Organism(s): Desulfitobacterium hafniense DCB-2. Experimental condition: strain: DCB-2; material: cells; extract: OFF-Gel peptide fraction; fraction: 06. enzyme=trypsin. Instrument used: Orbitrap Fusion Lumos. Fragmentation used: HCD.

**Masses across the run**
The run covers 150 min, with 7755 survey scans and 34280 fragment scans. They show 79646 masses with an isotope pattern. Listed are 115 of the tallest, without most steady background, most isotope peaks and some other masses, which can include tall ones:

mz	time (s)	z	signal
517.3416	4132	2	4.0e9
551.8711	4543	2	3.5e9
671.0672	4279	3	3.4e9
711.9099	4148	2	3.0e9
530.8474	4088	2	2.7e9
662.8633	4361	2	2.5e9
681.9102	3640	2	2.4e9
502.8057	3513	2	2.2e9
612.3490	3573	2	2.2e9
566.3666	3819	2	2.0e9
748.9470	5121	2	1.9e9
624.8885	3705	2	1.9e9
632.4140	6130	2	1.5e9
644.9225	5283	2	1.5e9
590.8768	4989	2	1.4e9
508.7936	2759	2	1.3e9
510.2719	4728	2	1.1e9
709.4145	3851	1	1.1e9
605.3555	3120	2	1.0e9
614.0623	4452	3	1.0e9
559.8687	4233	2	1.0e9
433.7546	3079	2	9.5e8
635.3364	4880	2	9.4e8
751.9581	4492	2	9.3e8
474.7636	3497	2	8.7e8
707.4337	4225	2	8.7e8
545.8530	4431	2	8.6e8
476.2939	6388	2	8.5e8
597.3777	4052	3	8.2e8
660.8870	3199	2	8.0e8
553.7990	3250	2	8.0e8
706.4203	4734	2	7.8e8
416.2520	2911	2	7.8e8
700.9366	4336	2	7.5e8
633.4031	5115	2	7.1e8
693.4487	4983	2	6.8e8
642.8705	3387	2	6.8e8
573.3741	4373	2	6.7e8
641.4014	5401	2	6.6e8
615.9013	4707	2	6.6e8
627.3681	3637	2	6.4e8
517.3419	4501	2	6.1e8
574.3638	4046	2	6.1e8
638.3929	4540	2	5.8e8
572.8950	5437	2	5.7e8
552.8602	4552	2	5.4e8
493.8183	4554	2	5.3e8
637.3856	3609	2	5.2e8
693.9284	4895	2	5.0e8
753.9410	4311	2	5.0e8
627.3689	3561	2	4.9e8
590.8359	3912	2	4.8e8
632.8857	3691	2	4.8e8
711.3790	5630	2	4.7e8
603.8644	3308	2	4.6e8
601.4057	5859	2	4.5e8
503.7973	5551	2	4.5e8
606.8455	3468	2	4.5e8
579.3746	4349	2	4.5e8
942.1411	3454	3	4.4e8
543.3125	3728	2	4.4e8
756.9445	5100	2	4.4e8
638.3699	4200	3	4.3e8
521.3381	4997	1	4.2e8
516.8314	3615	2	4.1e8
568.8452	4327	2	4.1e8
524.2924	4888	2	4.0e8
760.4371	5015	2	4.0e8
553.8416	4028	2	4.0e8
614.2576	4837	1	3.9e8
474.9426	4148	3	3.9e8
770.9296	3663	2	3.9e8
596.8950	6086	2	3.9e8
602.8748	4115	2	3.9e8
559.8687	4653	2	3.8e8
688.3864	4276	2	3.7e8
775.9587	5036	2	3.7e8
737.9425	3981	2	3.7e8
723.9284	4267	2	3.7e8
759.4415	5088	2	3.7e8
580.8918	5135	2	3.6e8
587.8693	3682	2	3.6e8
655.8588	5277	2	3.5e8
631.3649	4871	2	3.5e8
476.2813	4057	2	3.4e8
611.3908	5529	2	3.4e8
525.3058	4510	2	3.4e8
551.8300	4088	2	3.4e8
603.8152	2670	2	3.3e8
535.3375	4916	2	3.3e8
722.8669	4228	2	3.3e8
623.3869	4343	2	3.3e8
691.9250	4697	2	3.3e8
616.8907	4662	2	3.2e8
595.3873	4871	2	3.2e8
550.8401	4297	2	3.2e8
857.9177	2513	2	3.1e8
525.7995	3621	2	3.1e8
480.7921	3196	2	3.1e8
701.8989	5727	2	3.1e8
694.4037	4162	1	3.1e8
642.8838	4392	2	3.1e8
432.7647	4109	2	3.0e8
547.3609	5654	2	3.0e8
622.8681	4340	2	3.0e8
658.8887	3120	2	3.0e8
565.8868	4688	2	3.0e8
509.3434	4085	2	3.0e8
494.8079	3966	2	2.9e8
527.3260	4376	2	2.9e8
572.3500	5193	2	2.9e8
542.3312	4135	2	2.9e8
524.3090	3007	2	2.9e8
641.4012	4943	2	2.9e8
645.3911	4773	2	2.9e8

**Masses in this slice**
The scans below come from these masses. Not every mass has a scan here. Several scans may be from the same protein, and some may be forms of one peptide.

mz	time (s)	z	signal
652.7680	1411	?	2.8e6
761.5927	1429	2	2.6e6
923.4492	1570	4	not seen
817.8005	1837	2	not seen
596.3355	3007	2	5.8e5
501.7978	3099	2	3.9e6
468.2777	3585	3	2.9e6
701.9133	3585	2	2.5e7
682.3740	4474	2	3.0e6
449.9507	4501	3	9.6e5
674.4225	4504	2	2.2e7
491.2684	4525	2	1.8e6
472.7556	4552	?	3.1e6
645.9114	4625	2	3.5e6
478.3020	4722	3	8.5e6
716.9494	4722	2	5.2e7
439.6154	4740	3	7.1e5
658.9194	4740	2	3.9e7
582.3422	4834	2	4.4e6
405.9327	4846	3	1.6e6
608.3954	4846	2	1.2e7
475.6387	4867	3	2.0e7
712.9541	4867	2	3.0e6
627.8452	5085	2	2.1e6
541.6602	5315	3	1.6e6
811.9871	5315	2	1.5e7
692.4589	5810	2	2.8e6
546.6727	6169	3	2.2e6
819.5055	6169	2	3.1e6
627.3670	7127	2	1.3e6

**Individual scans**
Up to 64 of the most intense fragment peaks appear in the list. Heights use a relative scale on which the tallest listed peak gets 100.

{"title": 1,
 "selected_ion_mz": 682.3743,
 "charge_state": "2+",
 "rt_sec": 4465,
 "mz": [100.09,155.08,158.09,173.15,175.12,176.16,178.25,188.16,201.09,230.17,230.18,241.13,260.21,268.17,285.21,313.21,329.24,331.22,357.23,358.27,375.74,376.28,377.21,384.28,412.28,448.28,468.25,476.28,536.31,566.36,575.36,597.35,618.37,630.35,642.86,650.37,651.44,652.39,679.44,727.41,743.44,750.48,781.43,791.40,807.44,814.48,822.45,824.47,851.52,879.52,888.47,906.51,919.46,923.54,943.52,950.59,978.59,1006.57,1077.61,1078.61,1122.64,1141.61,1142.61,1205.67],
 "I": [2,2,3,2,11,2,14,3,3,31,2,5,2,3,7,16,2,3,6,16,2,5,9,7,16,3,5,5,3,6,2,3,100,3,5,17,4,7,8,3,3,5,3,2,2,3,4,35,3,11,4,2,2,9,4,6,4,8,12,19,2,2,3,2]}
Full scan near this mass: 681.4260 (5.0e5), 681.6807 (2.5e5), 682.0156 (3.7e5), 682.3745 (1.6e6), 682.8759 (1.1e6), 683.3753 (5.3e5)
Ranked matches:
1. [TMT6plex]-M[Oxidation]VPGIAEVM[Oxidation]R [probable]
From: Molybdenum cofactor synthesis domain protein (Dhaf_1403, B8FNT4)
Fragment annotation: 824.47 y8-CH4SO | 230.17 whole tag | 650.37 precursor-CH4SO++ | 412.28 b2-CH4SO | 879.52 b7-CH4SO | 175.12 y1 | 923.54 y9-CH4SO | 377.21 b1 | 679.44 b5-CH4SO | 357.23 y3-CH4SO | 566.36 b4-CH4SO | 476.28 b2 | 750.48 b6-CH4SO | 978.59 b8-CH4SO | 943.52 b7 | 888.47 y8 | 743.44 b5 | 814.48 b6 | 630.35 b4 | 448.28 a2 | 727.41 y7-CH4SO | 158.09 y1-NH3

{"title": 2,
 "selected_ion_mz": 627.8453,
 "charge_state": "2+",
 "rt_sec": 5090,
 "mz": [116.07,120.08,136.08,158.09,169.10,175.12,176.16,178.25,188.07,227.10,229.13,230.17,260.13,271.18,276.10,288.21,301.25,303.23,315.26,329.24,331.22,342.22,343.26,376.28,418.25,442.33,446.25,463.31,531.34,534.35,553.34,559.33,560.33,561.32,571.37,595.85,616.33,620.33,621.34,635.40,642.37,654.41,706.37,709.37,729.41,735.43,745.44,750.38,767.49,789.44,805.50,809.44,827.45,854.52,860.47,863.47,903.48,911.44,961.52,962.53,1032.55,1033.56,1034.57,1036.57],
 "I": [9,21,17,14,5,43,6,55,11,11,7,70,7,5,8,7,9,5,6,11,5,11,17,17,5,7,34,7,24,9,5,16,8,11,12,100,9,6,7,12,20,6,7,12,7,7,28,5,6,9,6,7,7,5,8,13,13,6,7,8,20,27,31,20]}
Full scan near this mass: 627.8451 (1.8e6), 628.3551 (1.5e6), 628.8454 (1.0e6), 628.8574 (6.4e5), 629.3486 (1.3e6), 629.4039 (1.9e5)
Ranked matches:
1. [TMT6plex]-TDIM[Oxidation]FNLR [secure]
From: Putative cell wall binding repeat 2-containing protein (Dhaf_4506, B8FWK9)
Fragment annotation: 595.85 precursor-CH4SO++ | 230.17 whole tag | 175.12 y1 | 446.25 b2 | 745.44 y6-CH4SO | 531.34 a3 | 120.08 immonium F | 642.37 b4-CH4SO | 559.33 b3 | 158.09 y1-NH3 | 903.48 b6-CH4SO | 789.44 b5-CH4SO | 860.47 y7-CH4SO | 706.37 b4 | 288.21 y2 | 809.44 y6 | 303.23 a1 | 331.22 b1 | 418.25 a2 | 271.18 y2-NH3

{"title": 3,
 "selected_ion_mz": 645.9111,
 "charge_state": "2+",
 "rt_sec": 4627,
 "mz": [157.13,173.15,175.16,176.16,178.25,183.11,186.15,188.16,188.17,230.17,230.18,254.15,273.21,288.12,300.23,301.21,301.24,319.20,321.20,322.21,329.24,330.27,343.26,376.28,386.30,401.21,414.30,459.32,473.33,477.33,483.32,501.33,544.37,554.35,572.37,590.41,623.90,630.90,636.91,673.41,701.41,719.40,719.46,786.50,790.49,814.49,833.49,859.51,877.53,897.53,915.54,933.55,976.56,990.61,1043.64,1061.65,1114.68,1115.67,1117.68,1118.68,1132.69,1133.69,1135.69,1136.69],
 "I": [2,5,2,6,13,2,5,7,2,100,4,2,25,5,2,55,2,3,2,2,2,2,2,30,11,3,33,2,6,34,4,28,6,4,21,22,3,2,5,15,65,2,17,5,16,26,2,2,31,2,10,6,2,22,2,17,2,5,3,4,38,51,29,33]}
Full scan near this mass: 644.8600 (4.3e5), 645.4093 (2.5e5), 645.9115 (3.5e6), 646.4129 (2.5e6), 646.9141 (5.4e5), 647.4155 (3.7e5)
Ranked matches:
1. [TMT6plex]-ALSAEITK[TMT6plex] [secure]
From: peptidylprolyl isomerase (Dhaf_0132, B8FZB8)
Fragment annotation: 230.17 whole tag | 701.41 b5 | 301.21 b1 | 477.33 y2 | 414.30 b2 | 877.53 y6 | 376.28 y1 | 501.33 b3 | 814.49 b6 | 273.21 a1 | 990.61 y7 | 590.41 y3 | 572.37 b4 | 719.46 y4 | 790.49 y5 | 673.41 a5 | 386.30 a2 | 915.54 b7 | 544.37 a4 | 473.33 a3 | 786.50 a6 | 288.12 int. SAE | 636.91 precursor-H2O++ | 554.35 b4-H2O | 483.32 b3-H2O | 401.21 int. LSAE | 859.51 y6-H2O | 459.32 y2-H2O | 897.53 b7-H2O

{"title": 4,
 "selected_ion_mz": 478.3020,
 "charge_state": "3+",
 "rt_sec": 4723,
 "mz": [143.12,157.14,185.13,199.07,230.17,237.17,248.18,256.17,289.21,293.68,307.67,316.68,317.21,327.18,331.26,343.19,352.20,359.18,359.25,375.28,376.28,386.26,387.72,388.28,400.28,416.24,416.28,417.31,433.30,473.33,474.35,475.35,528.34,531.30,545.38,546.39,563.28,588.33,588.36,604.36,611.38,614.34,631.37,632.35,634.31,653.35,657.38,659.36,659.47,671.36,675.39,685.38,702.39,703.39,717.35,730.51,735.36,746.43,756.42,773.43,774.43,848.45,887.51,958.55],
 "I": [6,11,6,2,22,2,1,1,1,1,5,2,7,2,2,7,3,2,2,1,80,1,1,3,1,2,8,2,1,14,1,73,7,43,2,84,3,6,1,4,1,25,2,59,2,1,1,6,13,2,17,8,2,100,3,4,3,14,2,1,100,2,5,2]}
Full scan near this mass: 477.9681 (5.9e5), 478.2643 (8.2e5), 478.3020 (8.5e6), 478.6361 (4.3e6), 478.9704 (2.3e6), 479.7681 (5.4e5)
Ranked matches:
1. [TMT6plex]-SVDTAAIAVK[TMT6plex] [secure]
From: Efflux transporter, RND family, MFP subunit (Dhaf_4521, B8FWM4)
Fragment annotation: 703.39 b5 | 774.43 b6 | 546.39 y3 | 376.28 y1 | 475.35 y2 | 632.35 b4 | 531.30 b3 | 614.34 b4-H2O | 230.17 whole tag | 675.39 a5 | 746.43 a6 | 659.47 y4 | 157.14 int. AI-CO | 416.28 b2 | 685.38 b5-H2O | 317.21 b1 | 185.13 int. AI | 887.51 b7 | 604.36 a4 | 730.51 y5 | 388.28 a2 | 958.55 b8 | 756.42 b6-H2O | 359.25 y1-NH3 | 256.17 int. AAI | 289.21 a1

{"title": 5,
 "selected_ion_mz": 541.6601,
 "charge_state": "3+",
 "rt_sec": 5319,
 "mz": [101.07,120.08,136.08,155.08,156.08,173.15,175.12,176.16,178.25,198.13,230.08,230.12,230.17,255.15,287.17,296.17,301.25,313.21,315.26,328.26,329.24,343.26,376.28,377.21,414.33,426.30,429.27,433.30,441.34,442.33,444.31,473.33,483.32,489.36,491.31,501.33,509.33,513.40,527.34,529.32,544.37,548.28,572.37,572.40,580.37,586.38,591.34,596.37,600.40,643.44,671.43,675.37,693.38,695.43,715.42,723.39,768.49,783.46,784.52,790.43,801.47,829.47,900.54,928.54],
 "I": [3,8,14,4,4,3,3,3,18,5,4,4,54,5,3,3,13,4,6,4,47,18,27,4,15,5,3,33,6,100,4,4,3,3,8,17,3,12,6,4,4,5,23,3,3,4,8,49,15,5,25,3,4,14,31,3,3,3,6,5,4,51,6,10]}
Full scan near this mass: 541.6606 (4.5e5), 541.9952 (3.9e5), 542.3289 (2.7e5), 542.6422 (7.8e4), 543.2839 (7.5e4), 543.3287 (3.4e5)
Ranked matches:
1. [TMT6plex]-LTGVDNVVYGK[TMT6plex] [secure]
From: Cell division protein FtsX (Dhaf_4741, B8FYY4)
Fragment annotation: 230.17 whole tag | 829.47 b6 | 596.37 y3 | 433.30 y2 | 715.42 b5 | 376.28 y1 | 343.26 b1 | 501.33 b3 | 600.40 b4 | 136.08 immonium Y | 695.43 y4 | 928.54 b7 | 315.26 a1 | 900.54 a7 | 426.30 b2-H2O | 801.47 a6 | 444.31 b2 | 473.33 a3 | 572.40 a4 | 483.32 b3-H2O

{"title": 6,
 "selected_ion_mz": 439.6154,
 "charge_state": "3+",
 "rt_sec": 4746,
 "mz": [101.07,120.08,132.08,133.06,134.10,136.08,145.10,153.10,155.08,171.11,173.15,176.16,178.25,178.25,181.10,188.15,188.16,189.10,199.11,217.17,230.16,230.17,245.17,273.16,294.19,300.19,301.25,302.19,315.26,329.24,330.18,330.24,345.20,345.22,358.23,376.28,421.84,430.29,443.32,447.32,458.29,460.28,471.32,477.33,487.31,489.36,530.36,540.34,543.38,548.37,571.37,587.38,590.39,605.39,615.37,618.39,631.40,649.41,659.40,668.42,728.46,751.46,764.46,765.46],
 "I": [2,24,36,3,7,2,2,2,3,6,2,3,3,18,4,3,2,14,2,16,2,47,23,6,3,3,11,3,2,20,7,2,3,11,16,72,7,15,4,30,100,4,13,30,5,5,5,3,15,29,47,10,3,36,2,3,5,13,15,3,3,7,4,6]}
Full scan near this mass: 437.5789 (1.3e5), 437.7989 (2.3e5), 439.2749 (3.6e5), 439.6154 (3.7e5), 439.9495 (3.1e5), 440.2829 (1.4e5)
Ranked matches:
1. [TMT6plex]-VEIPTATK[TMT6plex] [secure]
From: Efflux transporter, RND family, MFP subunit (Dhaf_4521, B8FWM4)
Fragment annotation: 458.29 b2 | 376.28 y1 | 571.37 b3 | 230.17 whole tag | 477.33 y2 | 548.37 y3 | 329.24 b1 | 430.29 a2 | 543.38 a3 | 649.41 y4 | 301.25 a1 | 751.46 b5-H2O | 171.11 int. PT-CO | 530.36 y3-H2O | 631.40 y4-H2O | 181.10 int. PT-H2O | 728.46 y5-H2O | 668.42 b4 | 199.11 int. PT | 230.16 y2-H2O++

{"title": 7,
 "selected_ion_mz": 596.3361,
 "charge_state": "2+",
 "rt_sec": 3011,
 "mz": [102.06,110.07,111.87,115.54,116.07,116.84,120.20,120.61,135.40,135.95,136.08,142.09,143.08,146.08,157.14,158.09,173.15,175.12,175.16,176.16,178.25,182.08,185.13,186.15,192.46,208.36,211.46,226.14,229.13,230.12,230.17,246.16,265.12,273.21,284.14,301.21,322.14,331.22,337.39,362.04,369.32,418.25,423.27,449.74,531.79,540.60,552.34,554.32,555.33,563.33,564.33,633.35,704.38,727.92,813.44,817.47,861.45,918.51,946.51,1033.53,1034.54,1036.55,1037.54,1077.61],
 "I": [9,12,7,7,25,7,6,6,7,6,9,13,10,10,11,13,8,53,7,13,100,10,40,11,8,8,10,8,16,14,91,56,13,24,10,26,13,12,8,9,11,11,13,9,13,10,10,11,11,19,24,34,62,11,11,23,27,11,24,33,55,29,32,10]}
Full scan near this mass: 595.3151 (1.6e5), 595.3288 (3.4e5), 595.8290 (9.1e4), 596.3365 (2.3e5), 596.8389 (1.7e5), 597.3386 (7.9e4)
Ranked matches:
1. [TMT6plex]-TSSQALEAR [secure]
From: Putative cell wall binding repeat 2-containing protein (Dhaf_4506, B8FWK9)
Fragment annotation: 230.17 whole tag | 704.38 b5 | 246.16 y2 | 175.12 y1 | 633.35 b4 | 861.45 y8 | 946.51 b7 | 817.47 b6 | 229.13 y2-NH3 | 158.09 y1-NH3 | 331.22 b1 | 418.25 b2 | 102.06 immonium E

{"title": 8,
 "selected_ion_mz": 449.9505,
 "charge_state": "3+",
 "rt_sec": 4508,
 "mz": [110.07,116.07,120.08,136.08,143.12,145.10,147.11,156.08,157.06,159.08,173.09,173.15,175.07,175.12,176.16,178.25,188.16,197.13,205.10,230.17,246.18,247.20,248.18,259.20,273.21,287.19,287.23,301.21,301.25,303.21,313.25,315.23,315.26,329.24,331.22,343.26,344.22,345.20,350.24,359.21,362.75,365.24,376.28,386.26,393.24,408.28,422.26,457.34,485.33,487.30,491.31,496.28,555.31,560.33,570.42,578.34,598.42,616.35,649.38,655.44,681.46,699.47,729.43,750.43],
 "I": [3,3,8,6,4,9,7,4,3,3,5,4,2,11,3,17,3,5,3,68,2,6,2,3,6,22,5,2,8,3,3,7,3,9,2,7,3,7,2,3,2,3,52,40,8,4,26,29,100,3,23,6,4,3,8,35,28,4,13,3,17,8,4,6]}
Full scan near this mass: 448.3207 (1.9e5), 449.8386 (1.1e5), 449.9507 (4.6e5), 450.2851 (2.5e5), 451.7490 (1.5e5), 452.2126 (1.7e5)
Ranked matches:
1. [TMT6plex]-VGVITASDK[TMT6plex] [secure]
From: Molybdenum cofactor synthesis domain protein (Dhaf_1403, B8FNT4)
Fragment annotation: 485.33 b3 | 230.17 whole tag | 376.28 y1 | 386.26 b2 | 578.34 y3 | 457.34 a3 | 598.42 b4 | 491.31 y2 | 681.46 b5-H2O | 649.38 y4 | 329.24 b1 | 145.10 int. TA-CO | 301.25 a1 | 570.42 a4 | 699.47 b5 | 750.43 y5 | 173.09 int. TA | 560.33 y3-H2O | 159.08 int. AS

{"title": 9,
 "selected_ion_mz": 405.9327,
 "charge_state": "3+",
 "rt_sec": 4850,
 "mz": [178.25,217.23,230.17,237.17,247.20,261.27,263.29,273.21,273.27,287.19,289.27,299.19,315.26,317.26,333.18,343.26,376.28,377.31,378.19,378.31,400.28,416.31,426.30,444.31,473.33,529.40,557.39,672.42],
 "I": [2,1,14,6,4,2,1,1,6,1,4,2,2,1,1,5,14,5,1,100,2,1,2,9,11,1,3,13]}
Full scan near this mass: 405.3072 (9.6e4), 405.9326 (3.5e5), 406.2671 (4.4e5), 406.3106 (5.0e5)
Ranked matches:
1. [TMT6plex]-LTIDAPK[TMT6plex] [secure]
From: Translational regulator CsrA (csrA, B8FTV6)
Fragment annotation: 230.17 whole tag | 376.28 y1 | 672.42 b4 | 473.33 y2 | 444.31 b2 | 237.17 y2++ | 343.26 b1 | 557.39 b3 | 315.26 a1 | 426.30 b2-H2O | 416.31 a2 | 529.40 a3

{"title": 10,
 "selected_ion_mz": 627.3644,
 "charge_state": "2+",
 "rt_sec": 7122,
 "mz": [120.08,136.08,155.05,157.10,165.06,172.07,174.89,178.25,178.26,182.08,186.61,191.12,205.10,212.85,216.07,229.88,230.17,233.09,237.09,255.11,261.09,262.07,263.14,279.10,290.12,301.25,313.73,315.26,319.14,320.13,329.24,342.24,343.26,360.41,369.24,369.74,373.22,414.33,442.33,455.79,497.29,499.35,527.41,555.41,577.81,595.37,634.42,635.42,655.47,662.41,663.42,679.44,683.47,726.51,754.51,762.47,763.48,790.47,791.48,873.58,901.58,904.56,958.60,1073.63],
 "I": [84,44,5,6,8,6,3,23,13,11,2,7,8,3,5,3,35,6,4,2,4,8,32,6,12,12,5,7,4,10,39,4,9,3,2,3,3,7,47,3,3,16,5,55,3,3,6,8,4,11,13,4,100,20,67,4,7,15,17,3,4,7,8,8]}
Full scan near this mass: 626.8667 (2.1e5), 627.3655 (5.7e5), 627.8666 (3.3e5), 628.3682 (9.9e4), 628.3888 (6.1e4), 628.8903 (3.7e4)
Ranked matches:
1. [TMT6plex]-VLLAGAFGNY [secure]
From: Ferredoxin (Dhaf_3310, B8G2H8)
Fragment annotation: 683.47 b5 | 120.08 immonium F | 754.51 b6 | 555.41 b3 | 442.33 b2 | 136.08 immonium Y | 329.24 b1 | 230.17 whole tag | 726.51 a6 | 301.25 a1 | 182.08 y1 | 205.10 int. FG | 958.60 b8 | 414.33 a2 | 279.10 y2-NH3 | 172.07 int. GN | 527.41 a3 | 319.14 int. FGN | 901.58 b7 | 655.47 a5 | 873.58 a7

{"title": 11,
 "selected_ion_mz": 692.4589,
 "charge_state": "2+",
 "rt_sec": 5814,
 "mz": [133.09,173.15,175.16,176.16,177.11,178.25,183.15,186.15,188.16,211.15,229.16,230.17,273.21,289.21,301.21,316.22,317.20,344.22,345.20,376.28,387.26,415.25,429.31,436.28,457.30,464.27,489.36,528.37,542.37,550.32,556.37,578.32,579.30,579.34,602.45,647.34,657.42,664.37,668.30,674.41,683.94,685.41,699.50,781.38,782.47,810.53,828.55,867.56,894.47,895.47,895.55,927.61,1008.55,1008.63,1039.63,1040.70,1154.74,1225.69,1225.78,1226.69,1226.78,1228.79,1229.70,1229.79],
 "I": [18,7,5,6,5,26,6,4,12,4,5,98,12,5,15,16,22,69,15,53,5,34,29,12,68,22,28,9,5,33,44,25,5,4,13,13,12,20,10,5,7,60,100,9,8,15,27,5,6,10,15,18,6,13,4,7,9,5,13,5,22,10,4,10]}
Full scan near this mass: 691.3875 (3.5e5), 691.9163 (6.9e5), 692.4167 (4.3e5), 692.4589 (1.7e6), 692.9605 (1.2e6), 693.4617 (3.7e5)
Ranked matches:
1. [TMT6plex]-NLVEPLLK[TMT6plex] [secure]
From: Cell division protein FtsX (Dhaf_4741, B8FYY4)
Fragment annotation: 699.50 y4 | 230.17 whole tag | 344.22 b1 | 457.30 b2 | 685.41 b4 | 376.28 y1 | 556.37 b3 | 429.31 a2 | 489.36 y2 | 828.55 y5 | 927.61 y6 | 316.22 a1 | 895.55 b6 | 810.53 y5-H2O | 602.45 y3 | 1008.63 b7 | 657.42 a4 | 528.37 a3 | 782.47 b5 | 683.94 precursor-NH3++ | 1040.70 y7 | 183.15 int. PL-CO | 867.56 a6 | 211.15 int. PL

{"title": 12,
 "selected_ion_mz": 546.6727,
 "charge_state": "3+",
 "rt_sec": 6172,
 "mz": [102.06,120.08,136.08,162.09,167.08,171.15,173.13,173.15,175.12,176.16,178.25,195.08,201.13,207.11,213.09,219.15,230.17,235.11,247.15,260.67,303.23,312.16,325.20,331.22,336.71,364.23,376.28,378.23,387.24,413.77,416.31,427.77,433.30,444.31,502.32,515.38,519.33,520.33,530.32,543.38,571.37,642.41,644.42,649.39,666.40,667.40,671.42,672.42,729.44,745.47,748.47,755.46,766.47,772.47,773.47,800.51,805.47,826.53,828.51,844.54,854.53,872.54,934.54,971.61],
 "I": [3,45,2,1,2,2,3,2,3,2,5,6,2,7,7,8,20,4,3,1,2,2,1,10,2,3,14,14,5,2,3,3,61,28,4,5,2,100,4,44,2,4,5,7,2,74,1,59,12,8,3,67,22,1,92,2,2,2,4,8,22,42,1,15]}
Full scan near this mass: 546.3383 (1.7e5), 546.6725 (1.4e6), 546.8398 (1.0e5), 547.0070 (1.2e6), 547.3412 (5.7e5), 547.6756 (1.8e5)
Ranked matches:
1. [TMT6plex]-TLVETVVFSGK[TMT6plex] [secure]
From: Efflux transporter, RND family, MFP subunit (Dhaf_4521, B8FWM4)
Fragment annotation: 520.33 y3 | 773.47 b5 | 667.40 y4 | 755.46 b5-H2O | 433.30 y2 | 672.42 b4 | 120.08 immonium F | 543.38 b3 | 872.54 b6 | 444.31 b2 | 854.53 b6-H2O | 766.47 y5 | 230.17 whole tag | 971.61 b7 | 376.28 y1 | 331.22 b1 | 844.54 a6 | 219.15 int. VF-CO | 745.47 a5 | 207.11 int. FS-CO | 649.39 y4-H2O | 644.42 a4 | 515.38 a3 | 235.11 int. FS | 502.32 y3-H2O | 748.47 y5-H2O | 173.13 int. TV-CO | 416.31 a2 | 247.15 int. VF | 102.06 immonium E | 303.23 a1 | 201.13 int. TV | 325.20 y4-H2O++ | 260.67 y3++

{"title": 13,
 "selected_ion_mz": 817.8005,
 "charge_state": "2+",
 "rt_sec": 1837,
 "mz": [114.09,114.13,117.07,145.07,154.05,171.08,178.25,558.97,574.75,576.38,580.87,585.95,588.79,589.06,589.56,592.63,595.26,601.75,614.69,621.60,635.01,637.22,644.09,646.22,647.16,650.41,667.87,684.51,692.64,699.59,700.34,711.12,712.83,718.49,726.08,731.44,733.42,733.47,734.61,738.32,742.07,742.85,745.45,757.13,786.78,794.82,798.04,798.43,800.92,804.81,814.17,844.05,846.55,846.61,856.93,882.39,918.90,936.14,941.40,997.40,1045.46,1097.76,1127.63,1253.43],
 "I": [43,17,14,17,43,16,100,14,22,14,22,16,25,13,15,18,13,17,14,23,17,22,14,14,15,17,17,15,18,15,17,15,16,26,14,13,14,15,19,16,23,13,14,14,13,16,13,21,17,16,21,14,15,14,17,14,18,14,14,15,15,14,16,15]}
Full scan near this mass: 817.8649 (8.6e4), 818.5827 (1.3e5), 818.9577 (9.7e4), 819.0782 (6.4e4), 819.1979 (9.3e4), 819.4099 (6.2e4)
Ranked matches: no peptide assigned

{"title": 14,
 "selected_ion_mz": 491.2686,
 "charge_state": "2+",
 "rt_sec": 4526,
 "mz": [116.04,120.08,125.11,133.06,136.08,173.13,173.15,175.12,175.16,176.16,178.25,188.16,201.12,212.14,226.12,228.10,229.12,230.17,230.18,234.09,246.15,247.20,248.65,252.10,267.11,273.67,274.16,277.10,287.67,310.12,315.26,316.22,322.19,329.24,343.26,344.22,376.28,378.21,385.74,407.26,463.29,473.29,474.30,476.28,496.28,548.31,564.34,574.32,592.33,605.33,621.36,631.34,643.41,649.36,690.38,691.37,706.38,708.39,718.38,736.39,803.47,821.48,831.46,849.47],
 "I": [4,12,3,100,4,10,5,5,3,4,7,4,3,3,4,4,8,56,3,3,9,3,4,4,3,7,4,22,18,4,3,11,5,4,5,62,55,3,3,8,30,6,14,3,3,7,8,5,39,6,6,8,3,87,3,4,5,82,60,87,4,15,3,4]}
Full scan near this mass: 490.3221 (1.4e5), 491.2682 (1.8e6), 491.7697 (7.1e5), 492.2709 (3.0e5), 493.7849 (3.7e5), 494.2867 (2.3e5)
Ranked matches:
1. [TMT6plex]-NFTGSLN [probable]
From: Cell division protein FtsX (Dhaf_4741, B8FYY4)
Fragment annotation: 133.06 y1 | 649.36 b4 | 736.39 b5 | 708.39 a5 | 344.22 b1 | 718.38 b5-H2O | 230.17 whole tag | 592.33 b3 | 463.29 a2 | 821.48 a6 | 120.08 immonium F | 316.22 a1 | 173.13 int. SL-CO | 246.15 y2 | 631.34 b4-H2O | 564.34 a3 | 229.12 y2-NH3 | 621.36 a4 | 574.32 b3-H2O | 849.47 b6 | 116.04 y1-NH3 | 201.12 int. SL | 831.46 b6-H2O

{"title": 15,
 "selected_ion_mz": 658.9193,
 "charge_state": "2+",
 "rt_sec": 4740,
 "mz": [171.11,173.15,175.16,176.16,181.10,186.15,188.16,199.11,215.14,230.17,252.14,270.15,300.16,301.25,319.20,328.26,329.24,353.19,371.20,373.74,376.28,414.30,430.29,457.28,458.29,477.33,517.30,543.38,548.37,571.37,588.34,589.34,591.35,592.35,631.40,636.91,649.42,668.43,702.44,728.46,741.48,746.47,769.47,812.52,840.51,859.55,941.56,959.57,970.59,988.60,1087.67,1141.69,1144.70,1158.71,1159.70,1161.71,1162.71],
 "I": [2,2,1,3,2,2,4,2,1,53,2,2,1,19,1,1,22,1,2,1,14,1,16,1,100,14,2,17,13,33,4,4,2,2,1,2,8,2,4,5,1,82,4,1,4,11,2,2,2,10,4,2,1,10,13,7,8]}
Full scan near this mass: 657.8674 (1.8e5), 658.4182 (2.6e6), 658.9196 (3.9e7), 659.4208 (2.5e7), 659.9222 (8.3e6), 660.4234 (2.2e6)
Same neutral mass as scan 6, in a different charge state and at about the same time. Shared peaks include that scan's b1, b2, b3, b4, y1, y2, y3 and y4.
Ranked matches:
1. [TMT6plex]-VEIPTATK[TMT6plex] [secure]
From: Efflux transporter, RND family, MFP subunit (Dhaf_4521, B8FWM4)
Fragment annotation: 458.29 b2 | 746.47 y5 | 230.17 whole tag | 571.37 b3 | 329.24 b1 | 301.25 a1 | 543.38 a3 | 430.29 a2 | 376.28 y1 | 477.33 y2 | 548.37 y3 | 859.55 y6 | 988.60 y7 | 649.42 y4 | 728.46 y5-H2O | 769.47 b5 | 840.51 b6 | 970.59 y7-H2O | 941.56 b7 | 668.43 b4 | 252.14 int. PTA-H2O | 371.20 int. PTAT | 270.15 int. PTA | 199.11 int. PT | 171.11 int. PT-CO | 181.10 int. PT-H2O | 812.52 a6 | 631.40 y4-H2O | 741.48 a5 | 373.74 y5++

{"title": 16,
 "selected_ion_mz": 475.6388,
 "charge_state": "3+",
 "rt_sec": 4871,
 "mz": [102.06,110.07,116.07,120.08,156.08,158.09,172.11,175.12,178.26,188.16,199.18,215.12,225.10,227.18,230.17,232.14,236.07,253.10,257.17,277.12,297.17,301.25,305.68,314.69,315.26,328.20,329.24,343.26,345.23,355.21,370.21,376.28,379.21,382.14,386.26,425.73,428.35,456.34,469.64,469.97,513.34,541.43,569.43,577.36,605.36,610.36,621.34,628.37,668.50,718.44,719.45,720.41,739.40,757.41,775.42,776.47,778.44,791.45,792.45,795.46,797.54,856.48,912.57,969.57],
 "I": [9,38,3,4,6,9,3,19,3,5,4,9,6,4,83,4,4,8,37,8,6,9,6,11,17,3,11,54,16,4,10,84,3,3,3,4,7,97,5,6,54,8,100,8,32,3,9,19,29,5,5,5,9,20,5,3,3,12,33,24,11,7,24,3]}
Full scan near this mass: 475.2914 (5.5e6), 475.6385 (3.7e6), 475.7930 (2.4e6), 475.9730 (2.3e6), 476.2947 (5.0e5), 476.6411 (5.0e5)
Ranked matches:
1. [TMT6plex]-IILVEDHK[TMT6plex] [secure]
From: peptidylprolyl isomerase (Dhaf_0132, B8FZB8)
Fragment annotation: 569.43 b3 | 456.34 b2 | 376.28 y1 | 230.17 whole tag | 513.34 y2 | 343.26 b1 | 110.07 immonium H | 257.17 y2++ | 668.50 b4 | 912.57 b6 | 757.41 y4 | 628.37 y3 | 315.26 a1 | 314.69 y3++ | 797.54 b5 | 370.21 y4-H2O++ | 739.40 y4-H2O | 102.06 immonium E | 541.43 a3 | 253.10 int. DH | 856.48 y5 | 428.35 a2 | 305.68 y3-H2O++ | 469.97 precursor-H2O+++ isotope | 225.10 int. DH-CO | 469.64 precursor-H2O+++ | 199.18 int. IL-CO | 227.18 int. IL | 382.14 int. EDH | 379.21 y4++ | 969.57 y6 | 610.36 y3-H2O

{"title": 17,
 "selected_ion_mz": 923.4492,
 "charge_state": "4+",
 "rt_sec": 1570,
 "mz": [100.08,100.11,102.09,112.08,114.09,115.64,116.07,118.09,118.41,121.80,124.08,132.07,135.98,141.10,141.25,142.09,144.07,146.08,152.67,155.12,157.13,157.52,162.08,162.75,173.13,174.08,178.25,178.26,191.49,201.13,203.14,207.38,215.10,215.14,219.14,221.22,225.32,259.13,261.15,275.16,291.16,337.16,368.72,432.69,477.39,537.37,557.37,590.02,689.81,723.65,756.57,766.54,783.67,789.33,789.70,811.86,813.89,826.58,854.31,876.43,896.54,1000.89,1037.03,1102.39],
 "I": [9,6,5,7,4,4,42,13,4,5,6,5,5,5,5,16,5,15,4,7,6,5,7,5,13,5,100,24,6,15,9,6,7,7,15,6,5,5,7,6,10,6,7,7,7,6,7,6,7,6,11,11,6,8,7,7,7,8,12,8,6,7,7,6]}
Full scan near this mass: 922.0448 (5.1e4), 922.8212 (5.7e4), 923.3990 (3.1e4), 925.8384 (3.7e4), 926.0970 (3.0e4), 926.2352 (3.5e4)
Ranked matches: none found

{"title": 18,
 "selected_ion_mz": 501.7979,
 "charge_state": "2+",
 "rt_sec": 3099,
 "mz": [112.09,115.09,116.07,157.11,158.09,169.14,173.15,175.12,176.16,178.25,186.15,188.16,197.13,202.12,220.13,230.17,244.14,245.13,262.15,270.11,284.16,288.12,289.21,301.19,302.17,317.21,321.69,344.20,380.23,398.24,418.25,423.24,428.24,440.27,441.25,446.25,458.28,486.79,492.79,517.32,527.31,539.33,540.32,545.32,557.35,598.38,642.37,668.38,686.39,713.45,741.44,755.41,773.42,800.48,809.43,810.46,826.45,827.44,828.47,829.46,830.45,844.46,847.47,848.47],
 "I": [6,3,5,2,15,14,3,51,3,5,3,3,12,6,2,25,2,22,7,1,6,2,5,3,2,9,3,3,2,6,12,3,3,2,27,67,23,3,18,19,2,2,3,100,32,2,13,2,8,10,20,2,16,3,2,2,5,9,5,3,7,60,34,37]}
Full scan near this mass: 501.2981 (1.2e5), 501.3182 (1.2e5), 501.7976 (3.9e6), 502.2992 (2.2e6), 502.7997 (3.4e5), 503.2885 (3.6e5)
Ranked matches:
1. [TMT6plex]-SEVPVSR [secure]
From: Stage 0 sporulation protein A homolog (Dhaf_4408, B8FVL1)
Fragment annotation: 545.32 b3 | 446.25 b2 | 175.12 y1 | 557.35 y5 | 441.25 y4-NH3 | 230.17 whole tag | 458.28 y4 | 245.13 y2-NH3 | 741.44 b5 | 517.32 a3 | 492.79 precursor-H2O++ | 158.09 y1-NH3 | 169.14 int. VP-CO | 642.37 b4 | 197.13 int. VP | 418.25 a2 | 713.45 a5 | 317.21 b1 | 686.39 y6 | 262.15 y2 | 284.16 int. PVS | 112.09 immonium R-NH3 | 828.47 b6 | 289.21 a1 | 800.48 a6 | 344.20 y3-NH3 | 540.32 y5-NH3 | 428.24 b2-H2O | 527.31 b3-H2O | 440.27 y4-H2O | 244.14 y2-H2O | 157.11 y1-H2O | 539.33 y5-H2O | 668.38 y6-H2O | 810.46 b6-H2O

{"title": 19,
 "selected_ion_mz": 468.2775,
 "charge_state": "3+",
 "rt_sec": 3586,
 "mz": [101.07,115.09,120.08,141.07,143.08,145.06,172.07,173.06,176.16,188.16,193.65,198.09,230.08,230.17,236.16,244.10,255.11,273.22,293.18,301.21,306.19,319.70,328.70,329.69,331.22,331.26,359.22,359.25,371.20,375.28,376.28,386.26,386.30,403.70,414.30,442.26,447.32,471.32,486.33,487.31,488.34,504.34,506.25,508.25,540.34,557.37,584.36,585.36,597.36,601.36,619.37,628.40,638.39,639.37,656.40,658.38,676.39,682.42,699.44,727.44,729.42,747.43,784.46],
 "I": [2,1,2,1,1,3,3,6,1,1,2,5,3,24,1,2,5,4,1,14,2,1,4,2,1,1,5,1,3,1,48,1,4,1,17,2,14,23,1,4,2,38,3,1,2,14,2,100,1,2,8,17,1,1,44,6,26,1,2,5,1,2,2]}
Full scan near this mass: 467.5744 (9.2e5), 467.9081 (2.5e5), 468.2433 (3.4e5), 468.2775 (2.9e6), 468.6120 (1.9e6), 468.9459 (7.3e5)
Ranked matches:
1. [TMT6plex]-AIGNAAGDGAK[TMT6plex] [secure]
From: Ferredoxin (Dhaf_3310, B8G2H8)
Fragment annotation: 585.36 b4 | 376.28 y1 | 656.40 b5 | 504.34 y3 | 676.39 y5 | 230.17 whole tag | 471.32 b3 | 628.40 a5 | 414.30 b2 | 301.21 b1 | 447.32 y2 | 557.37 a4 | 619.37 y4 | 173.06 int. GD | 658.38 y5-H2O | 727.44 b6 | 273.22 a1 | 487.31 y3-NH3 | 386.30 a2 | 172.07 int. GN | 230.08 int. GDG | 145.06 int. GD-CO | 747.43 y6 | 244.10 int. AGD | 329.69 y5-H2O++ | 699.44 a6 | 784.46 b7 | 601.36 y4-H2O | 359.25 y1-NH3 | 639.37 b5-NH3 | 486.33 y3-H2O | 729.42 y6-H2O | 143.08 int. AA | 638.39 b5-H2O | 115.09 int. AA-CO

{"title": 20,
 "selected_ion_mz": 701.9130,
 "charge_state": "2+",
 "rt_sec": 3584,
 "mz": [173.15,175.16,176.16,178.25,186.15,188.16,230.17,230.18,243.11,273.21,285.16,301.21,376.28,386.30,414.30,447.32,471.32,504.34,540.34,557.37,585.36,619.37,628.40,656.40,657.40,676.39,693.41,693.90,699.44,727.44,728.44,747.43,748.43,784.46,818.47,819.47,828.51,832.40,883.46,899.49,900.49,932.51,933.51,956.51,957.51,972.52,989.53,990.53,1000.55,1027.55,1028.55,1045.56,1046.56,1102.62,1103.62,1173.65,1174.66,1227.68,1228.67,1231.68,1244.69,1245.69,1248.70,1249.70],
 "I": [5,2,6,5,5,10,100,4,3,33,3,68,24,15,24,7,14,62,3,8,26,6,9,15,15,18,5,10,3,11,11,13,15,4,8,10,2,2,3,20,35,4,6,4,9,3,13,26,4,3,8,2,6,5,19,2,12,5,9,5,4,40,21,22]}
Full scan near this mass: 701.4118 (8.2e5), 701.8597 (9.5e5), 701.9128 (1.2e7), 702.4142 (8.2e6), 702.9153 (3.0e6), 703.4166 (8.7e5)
The same neutral mass as scan 19, in a different charge state and at about the same time. The peaks in common include scan 19's b6, b7, y1, y2, y3, y4, y5 and y6.
Ranked matches:
1. [TMT6plex]-AIGNAAGDGAK[TMT6plex] [secure]
From: Ferredoxin (Dhaf_3310, B8G2H8)
Fragment annotation: 230.17 whole tag | 301.21 b1 | 504.34 y3 | 273.21 a1 | 585.36 b4 | 414.30 b2 | 376.28 y1 | 899.49 b8 | 676.39 y5 | 656.40 b5 | 386.30 a2 | 471.32 b3 | 747.43 y6 | 989.53 y9 | 727.44 b6 | 628.40 a5 | 557.37 a4 | 818.47 y7 | 447.32 y2 | 619.37 y4 | 1102.62 y10 | 956.51 b9 | 784.46 b7 | 932.51 y8 | 699.44 a6 | 1027.55 b10 | 285.16 int. IGN | 243.11 int. GNA

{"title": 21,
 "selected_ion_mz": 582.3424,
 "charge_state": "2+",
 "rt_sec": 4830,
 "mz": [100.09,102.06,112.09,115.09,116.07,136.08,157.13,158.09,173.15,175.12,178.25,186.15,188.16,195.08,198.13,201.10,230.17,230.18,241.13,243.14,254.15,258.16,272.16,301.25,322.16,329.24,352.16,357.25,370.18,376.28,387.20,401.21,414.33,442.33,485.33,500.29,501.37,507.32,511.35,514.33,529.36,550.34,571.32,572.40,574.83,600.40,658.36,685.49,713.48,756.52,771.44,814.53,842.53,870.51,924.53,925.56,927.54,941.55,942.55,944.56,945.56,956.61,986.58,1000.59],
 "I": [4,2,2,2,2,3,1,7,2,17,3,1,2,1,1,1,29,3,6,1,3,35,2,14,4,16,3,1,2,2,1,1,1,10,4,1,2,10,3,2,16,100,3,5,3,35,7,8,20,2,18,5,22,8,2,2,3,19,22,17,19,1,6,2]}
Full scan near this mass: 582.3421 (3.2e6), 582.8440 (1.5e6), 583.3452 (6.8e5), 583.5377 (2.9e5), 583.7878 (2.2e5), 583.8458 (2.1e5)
Ranked matches:
1. [TMT6plex]-VLSAIEM[Oxidation]R [secure]
From: Uridylate kinase (pyrH, Q24UF9)
Fragment annotation: 550.34 precursor-CH4SO++ | 258.16 y2-CH4SO | 600.40 b4 | 230.17 whole tag | 842.53 b6 | 713.48 b5 | 771.44 y7-CH4SO | 175.12 y1 | 529.36 b3 | 329.24 b1 | 301.25 a1 | 442.33 b2 | 685.49 a5 | 658.36 y6-CH4SO | 158.09 y1-NH3 | 814.53 a6 | 572.40 a4 | 322.16 y2 | 511.35 b3-H2O | 571.32 y5-CH4SO | 254.15 int. LSA-H2O | 112.09 immonium R-NH3 | 272.16 int. LSA | 501.37 a3 | 102.06 immonium E | 925.56 b7-CH4SO | 414.33 a2 | 387.20 y3-CH4SO | 500.29 y4-CH4SO | 401.21 int. SAIE

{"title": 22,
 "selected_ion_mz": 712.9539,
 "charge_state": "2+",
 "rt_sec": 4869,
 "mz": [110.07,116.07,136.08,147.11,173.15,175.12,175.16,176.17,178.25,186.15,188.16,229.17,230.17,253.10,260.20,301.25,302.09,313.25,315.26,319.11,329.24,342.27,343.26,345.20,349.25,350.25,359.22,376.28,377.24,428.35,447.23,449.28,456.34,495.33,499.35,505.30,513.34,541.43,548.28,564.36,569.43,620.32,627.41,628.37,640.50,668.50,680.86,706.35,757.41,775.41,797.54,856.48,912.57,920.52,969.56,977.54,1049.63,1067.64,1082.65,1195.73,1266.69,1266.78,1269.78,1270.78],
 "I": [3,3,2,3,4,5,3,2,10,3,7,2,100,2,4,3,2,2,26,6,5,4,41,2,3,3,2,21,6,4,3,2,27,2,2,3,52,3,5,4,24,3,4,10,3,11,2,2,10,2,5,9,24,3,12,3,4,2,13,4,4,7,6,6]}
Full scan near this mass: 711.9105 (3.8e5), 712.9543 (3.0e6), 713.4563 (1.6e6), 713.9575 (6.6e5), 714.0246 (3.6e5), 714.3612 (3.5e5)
Same neutral mass as scan 16, in a different charge state and at about the same time. Shared peaks include scan 16's b5, b6, y1, y2, y3, y4, y5 and y6.
Ranked matches:
1. [TMT6plex]-IILVEDHK[TMT6plex] [secure]
From: peptidylprolyl isomerase (Dhaf_0132, B8FZB8)
Fragment annotation: 230.17 whole tag | 513.34 y2 | 343.26 b1 | 456.34 b2 | 315.26 a1 | 912.57 b6 | 569.43 b3 | 376.28 y1 | 1082.65 y7 | 969.56 y6 | 668.50 b4 | 757.41 y4 | 628.37 y3 | 856.48 y5 | 797.54 b5 | 428.35 a2 | 1049.63 b7 | 541.43 a3 | 110.07 immonium H | 640.50 a4 | 495.33 y2-H2O | 253.10 int. DH

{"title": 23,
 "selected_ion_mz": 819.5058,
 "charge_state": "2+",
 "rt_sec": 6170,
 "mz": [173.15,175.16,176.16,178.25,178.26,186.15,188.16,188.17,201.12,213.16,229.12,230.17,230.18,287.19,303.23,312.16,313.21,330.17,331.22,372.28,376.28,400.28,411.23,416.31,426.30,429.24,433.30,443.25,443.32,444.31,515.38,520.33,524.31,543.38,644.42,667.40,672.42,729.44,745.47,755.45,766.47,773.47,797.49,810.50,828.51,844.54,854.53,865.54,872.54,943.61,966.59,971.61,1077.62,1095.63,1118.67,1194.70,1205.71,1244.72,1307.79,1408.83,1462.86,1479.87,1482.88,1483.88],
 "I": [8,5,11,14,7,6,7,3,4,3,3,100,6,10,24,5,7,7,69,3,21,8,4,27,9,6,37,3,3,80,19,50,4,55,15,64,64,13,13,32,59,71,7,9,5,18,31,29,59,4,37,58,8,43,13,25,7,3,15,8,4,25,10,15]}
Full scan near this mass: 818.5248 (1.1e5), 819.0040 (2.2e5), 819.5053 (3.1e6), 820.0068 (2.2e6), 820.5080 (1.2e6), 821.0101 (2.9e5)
Same neutral mass as scan 12, at another charge and at about the same time. Recurring here: that scan's b5, b6, b7, y1, y2, y3, y4 and y5.
Ranked matches:
1. [TMT6plex]-TLVETVVFSGK[TMT6plex] [secure]
From: Efflux transporter, RND family, MFP subunit (Dhaf_4521, B8FWM4)
Fragment annotation: 230.17 whole tag | 444.31 b2 | 773.47 b5 | 331.22 b1 | 667.40 y4 | 672.42 b4 | 766.47 y5 | 872.54 b6 | 971.61 b7 | 543.38 b3 | 520.33 y3 | 1095.63 y8 | 433.30 y2 | 966.59 y7 | 755.45 b5-H2O | 854.53 b6-H2O | 865.54 y6 | 416.31 a2 | 1194.70 y9 | 303.23 a1 | 376.28 y1 | 515.38 a3 | 844.54 a6 | 644.42 a4 | 1307.79 y10 | 745.47 a5 | 1118.67 b8 | 426.30 b2-H2O | 810.50 precursor-H2O++ | 1077.62 y8-H2O | 330.17 int. VET | 1205.71 b9 | 429.24 int. VETV | 312.16 int. VET-H2O | 943.61 a7 | 201.12 int. TV | 443.25 int. LVET | 1244.72 b10-H2O | 213.16 int. LV | 229.12 int. VE

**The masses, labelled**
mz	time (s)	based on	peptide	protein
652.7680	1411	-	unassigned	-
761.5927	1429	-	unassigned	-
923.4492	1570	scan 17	unassigned	-
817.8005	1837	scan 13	unassigned	-
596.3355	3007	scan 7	[TMT6plex]-TSSQALEAR	Putative cell wall binding repeat 2-containing protein (B8FWK9)
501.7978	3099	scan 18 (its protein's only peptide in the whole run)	[TMT6plex]-SEVPVSR	Stage 0 sporulation protein A homolog (B8FVL1) (rests on one peptide)
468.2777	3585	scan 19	[TMT6plex]-AIGNAAGDGAK[TMT6plex]	Ferredoxin (B8G2H8)
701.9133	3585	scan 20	[TMT6plex]-AIGNAAGDGAK[TMT6plex]	Ferredoxin (B8G2H8)
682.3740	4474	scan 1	[TMT6plex]-M[Oxidation]VPGIAEVM[Oxidation]R	Molybdenum cofactor synthesis domain protein (B8FNT4)
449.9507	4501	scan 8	[TMT6plex]-VGVITASDK[TMT6plex]	Molybdenum cofactor synthesis domain protein (B8FNT4)
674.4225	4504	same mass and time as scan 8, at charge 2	[TMT6plex]-VGVITASDK[TMT6plex]	Molybdenum cofactor synthesis domain protein (B8FNT4)
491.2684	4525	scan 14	[TMT6plex]-NFTGSLN	Cell division protein FtsX (B8FYY4)
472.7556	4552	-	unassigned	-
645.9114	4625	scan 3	[TMT6plex]-ALSAEITK[TMT6plex]	peptidylprolyl isomerase (B8FZB8)
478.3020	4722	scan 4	[TMT6plex]-SVDTAAIAVK[TMT6plex]	Efflux transporter, RND family, MFP subunit (B8FWM4)
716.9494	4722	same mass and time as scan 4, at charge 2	[TMT6plex]-SVDTAAIAVK[TMT6plex]	Efflux transporter, RND family, MFP subunit (B8FWM4)
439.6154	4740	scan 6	[TMT6plex]-VEIPTATK[TMT6plex]	Efflux transporter, RND family, MFP subunit (B8FWM4)
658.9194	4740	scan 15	[TMT6plex]-VEIPTATK[TMT6plex]	Efflux transporter, RND family, MFP subunit (B8FWM4)
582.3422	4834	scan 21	[TMT6plex]-VLSAIEM[Oxidation]R	pyrH
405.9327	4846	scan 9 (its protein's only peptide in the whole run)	[TMT6plex]-LTIDAPK[TMT6plex]	csrA (rests on one peptide)
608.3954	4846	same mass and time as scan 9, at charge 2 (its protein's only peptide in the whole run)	[TMT6plex]-LTIDAPK[TMT6plex]	csrA (rests on one peptide)
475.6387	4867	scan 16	[TMT6plex]-IILVEDHK[TMT6plex]	peptidylprolyl isomerase (B8FZB8)
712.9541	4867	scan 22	[TMT6plex]-IILVEDHK[TMT6plex]	peptidylprolyl isomerase (B8FZB8)
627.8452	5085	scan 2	[TMT6plex]-TDIM[Oxidation]FNLR	Putative cell wall binding repeat 2-containing protein (B8FWK9)
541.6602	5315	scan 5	[TMT6plex]-LTGVDNVVYGK[TMT6plex]	Cell division protein FtsX (B8FYY4)
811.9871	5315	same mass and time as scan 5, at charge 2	[TMT6plex]-LTGVDNVVYGK[TMT6plex]	Cell division protein FtsX (B8FYY4)
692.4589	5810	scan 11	[TMT6plex]-NLVEPLLK[TMT6plex]	Cell division protein FtsX (B8FYY4)
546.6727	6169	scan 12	[TMT6plex]-TLVETVVFSGK[TMT6plex]	Efflux transporter, RND family, MFP subunit (B8FWM4)
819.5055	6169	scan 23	[TMT6plex]-TLVETVVFSGK[TMT6plex]	Efflux transporter, RND family, MFP subunit (B8FWM4)
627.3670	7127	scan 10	[TMT6plex]-VLLAGAFGNY	Ferredoxin (B8G2H8)

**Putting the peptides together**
- Scans 1 and 8: 2 peptides of Molybdenum cofactor synthesis domain protein (Dhaf_1403, B8FNT4). These scans cover residues 4-12 and 91-100 of its 166 residues.
- Scans 2 and 7: 2 peptides of Putative cell wall binding repeat 2-containing protein (Dhaf_4506, B8FWK9). These scans cover residues 120-127 and 348-356 of its 619 residues.
- Scans 3, 16 and 22: 2 peptides of peptidylprolyl isomerase (Dhaf_0132, B8FZB8). These scans cover residues 139-146 and 256-263 of its 315 residues.
- Scans 4, 6, 12, 15 and 23: 3 peptides of Efflux transporter, RND family, MFP subunit (Dhaf_4521, B8FWM4). These scans cover residues 49-59, 104-113 and 295-302 of its 379 residues.
- Scans 5, 11 and 14: 3 peptides of Cell division protein FtsX (Dhaf_4741, B8FYY4). These scans cover residues 101-107 and 145-163 of its 294 residues.
- Scans 10, 19 and 20: 2 peptides of Ferredoxin (Dhaf_3310, B8G2H8). These scans cover residues 525-534 and 556-566 of its 608 residues.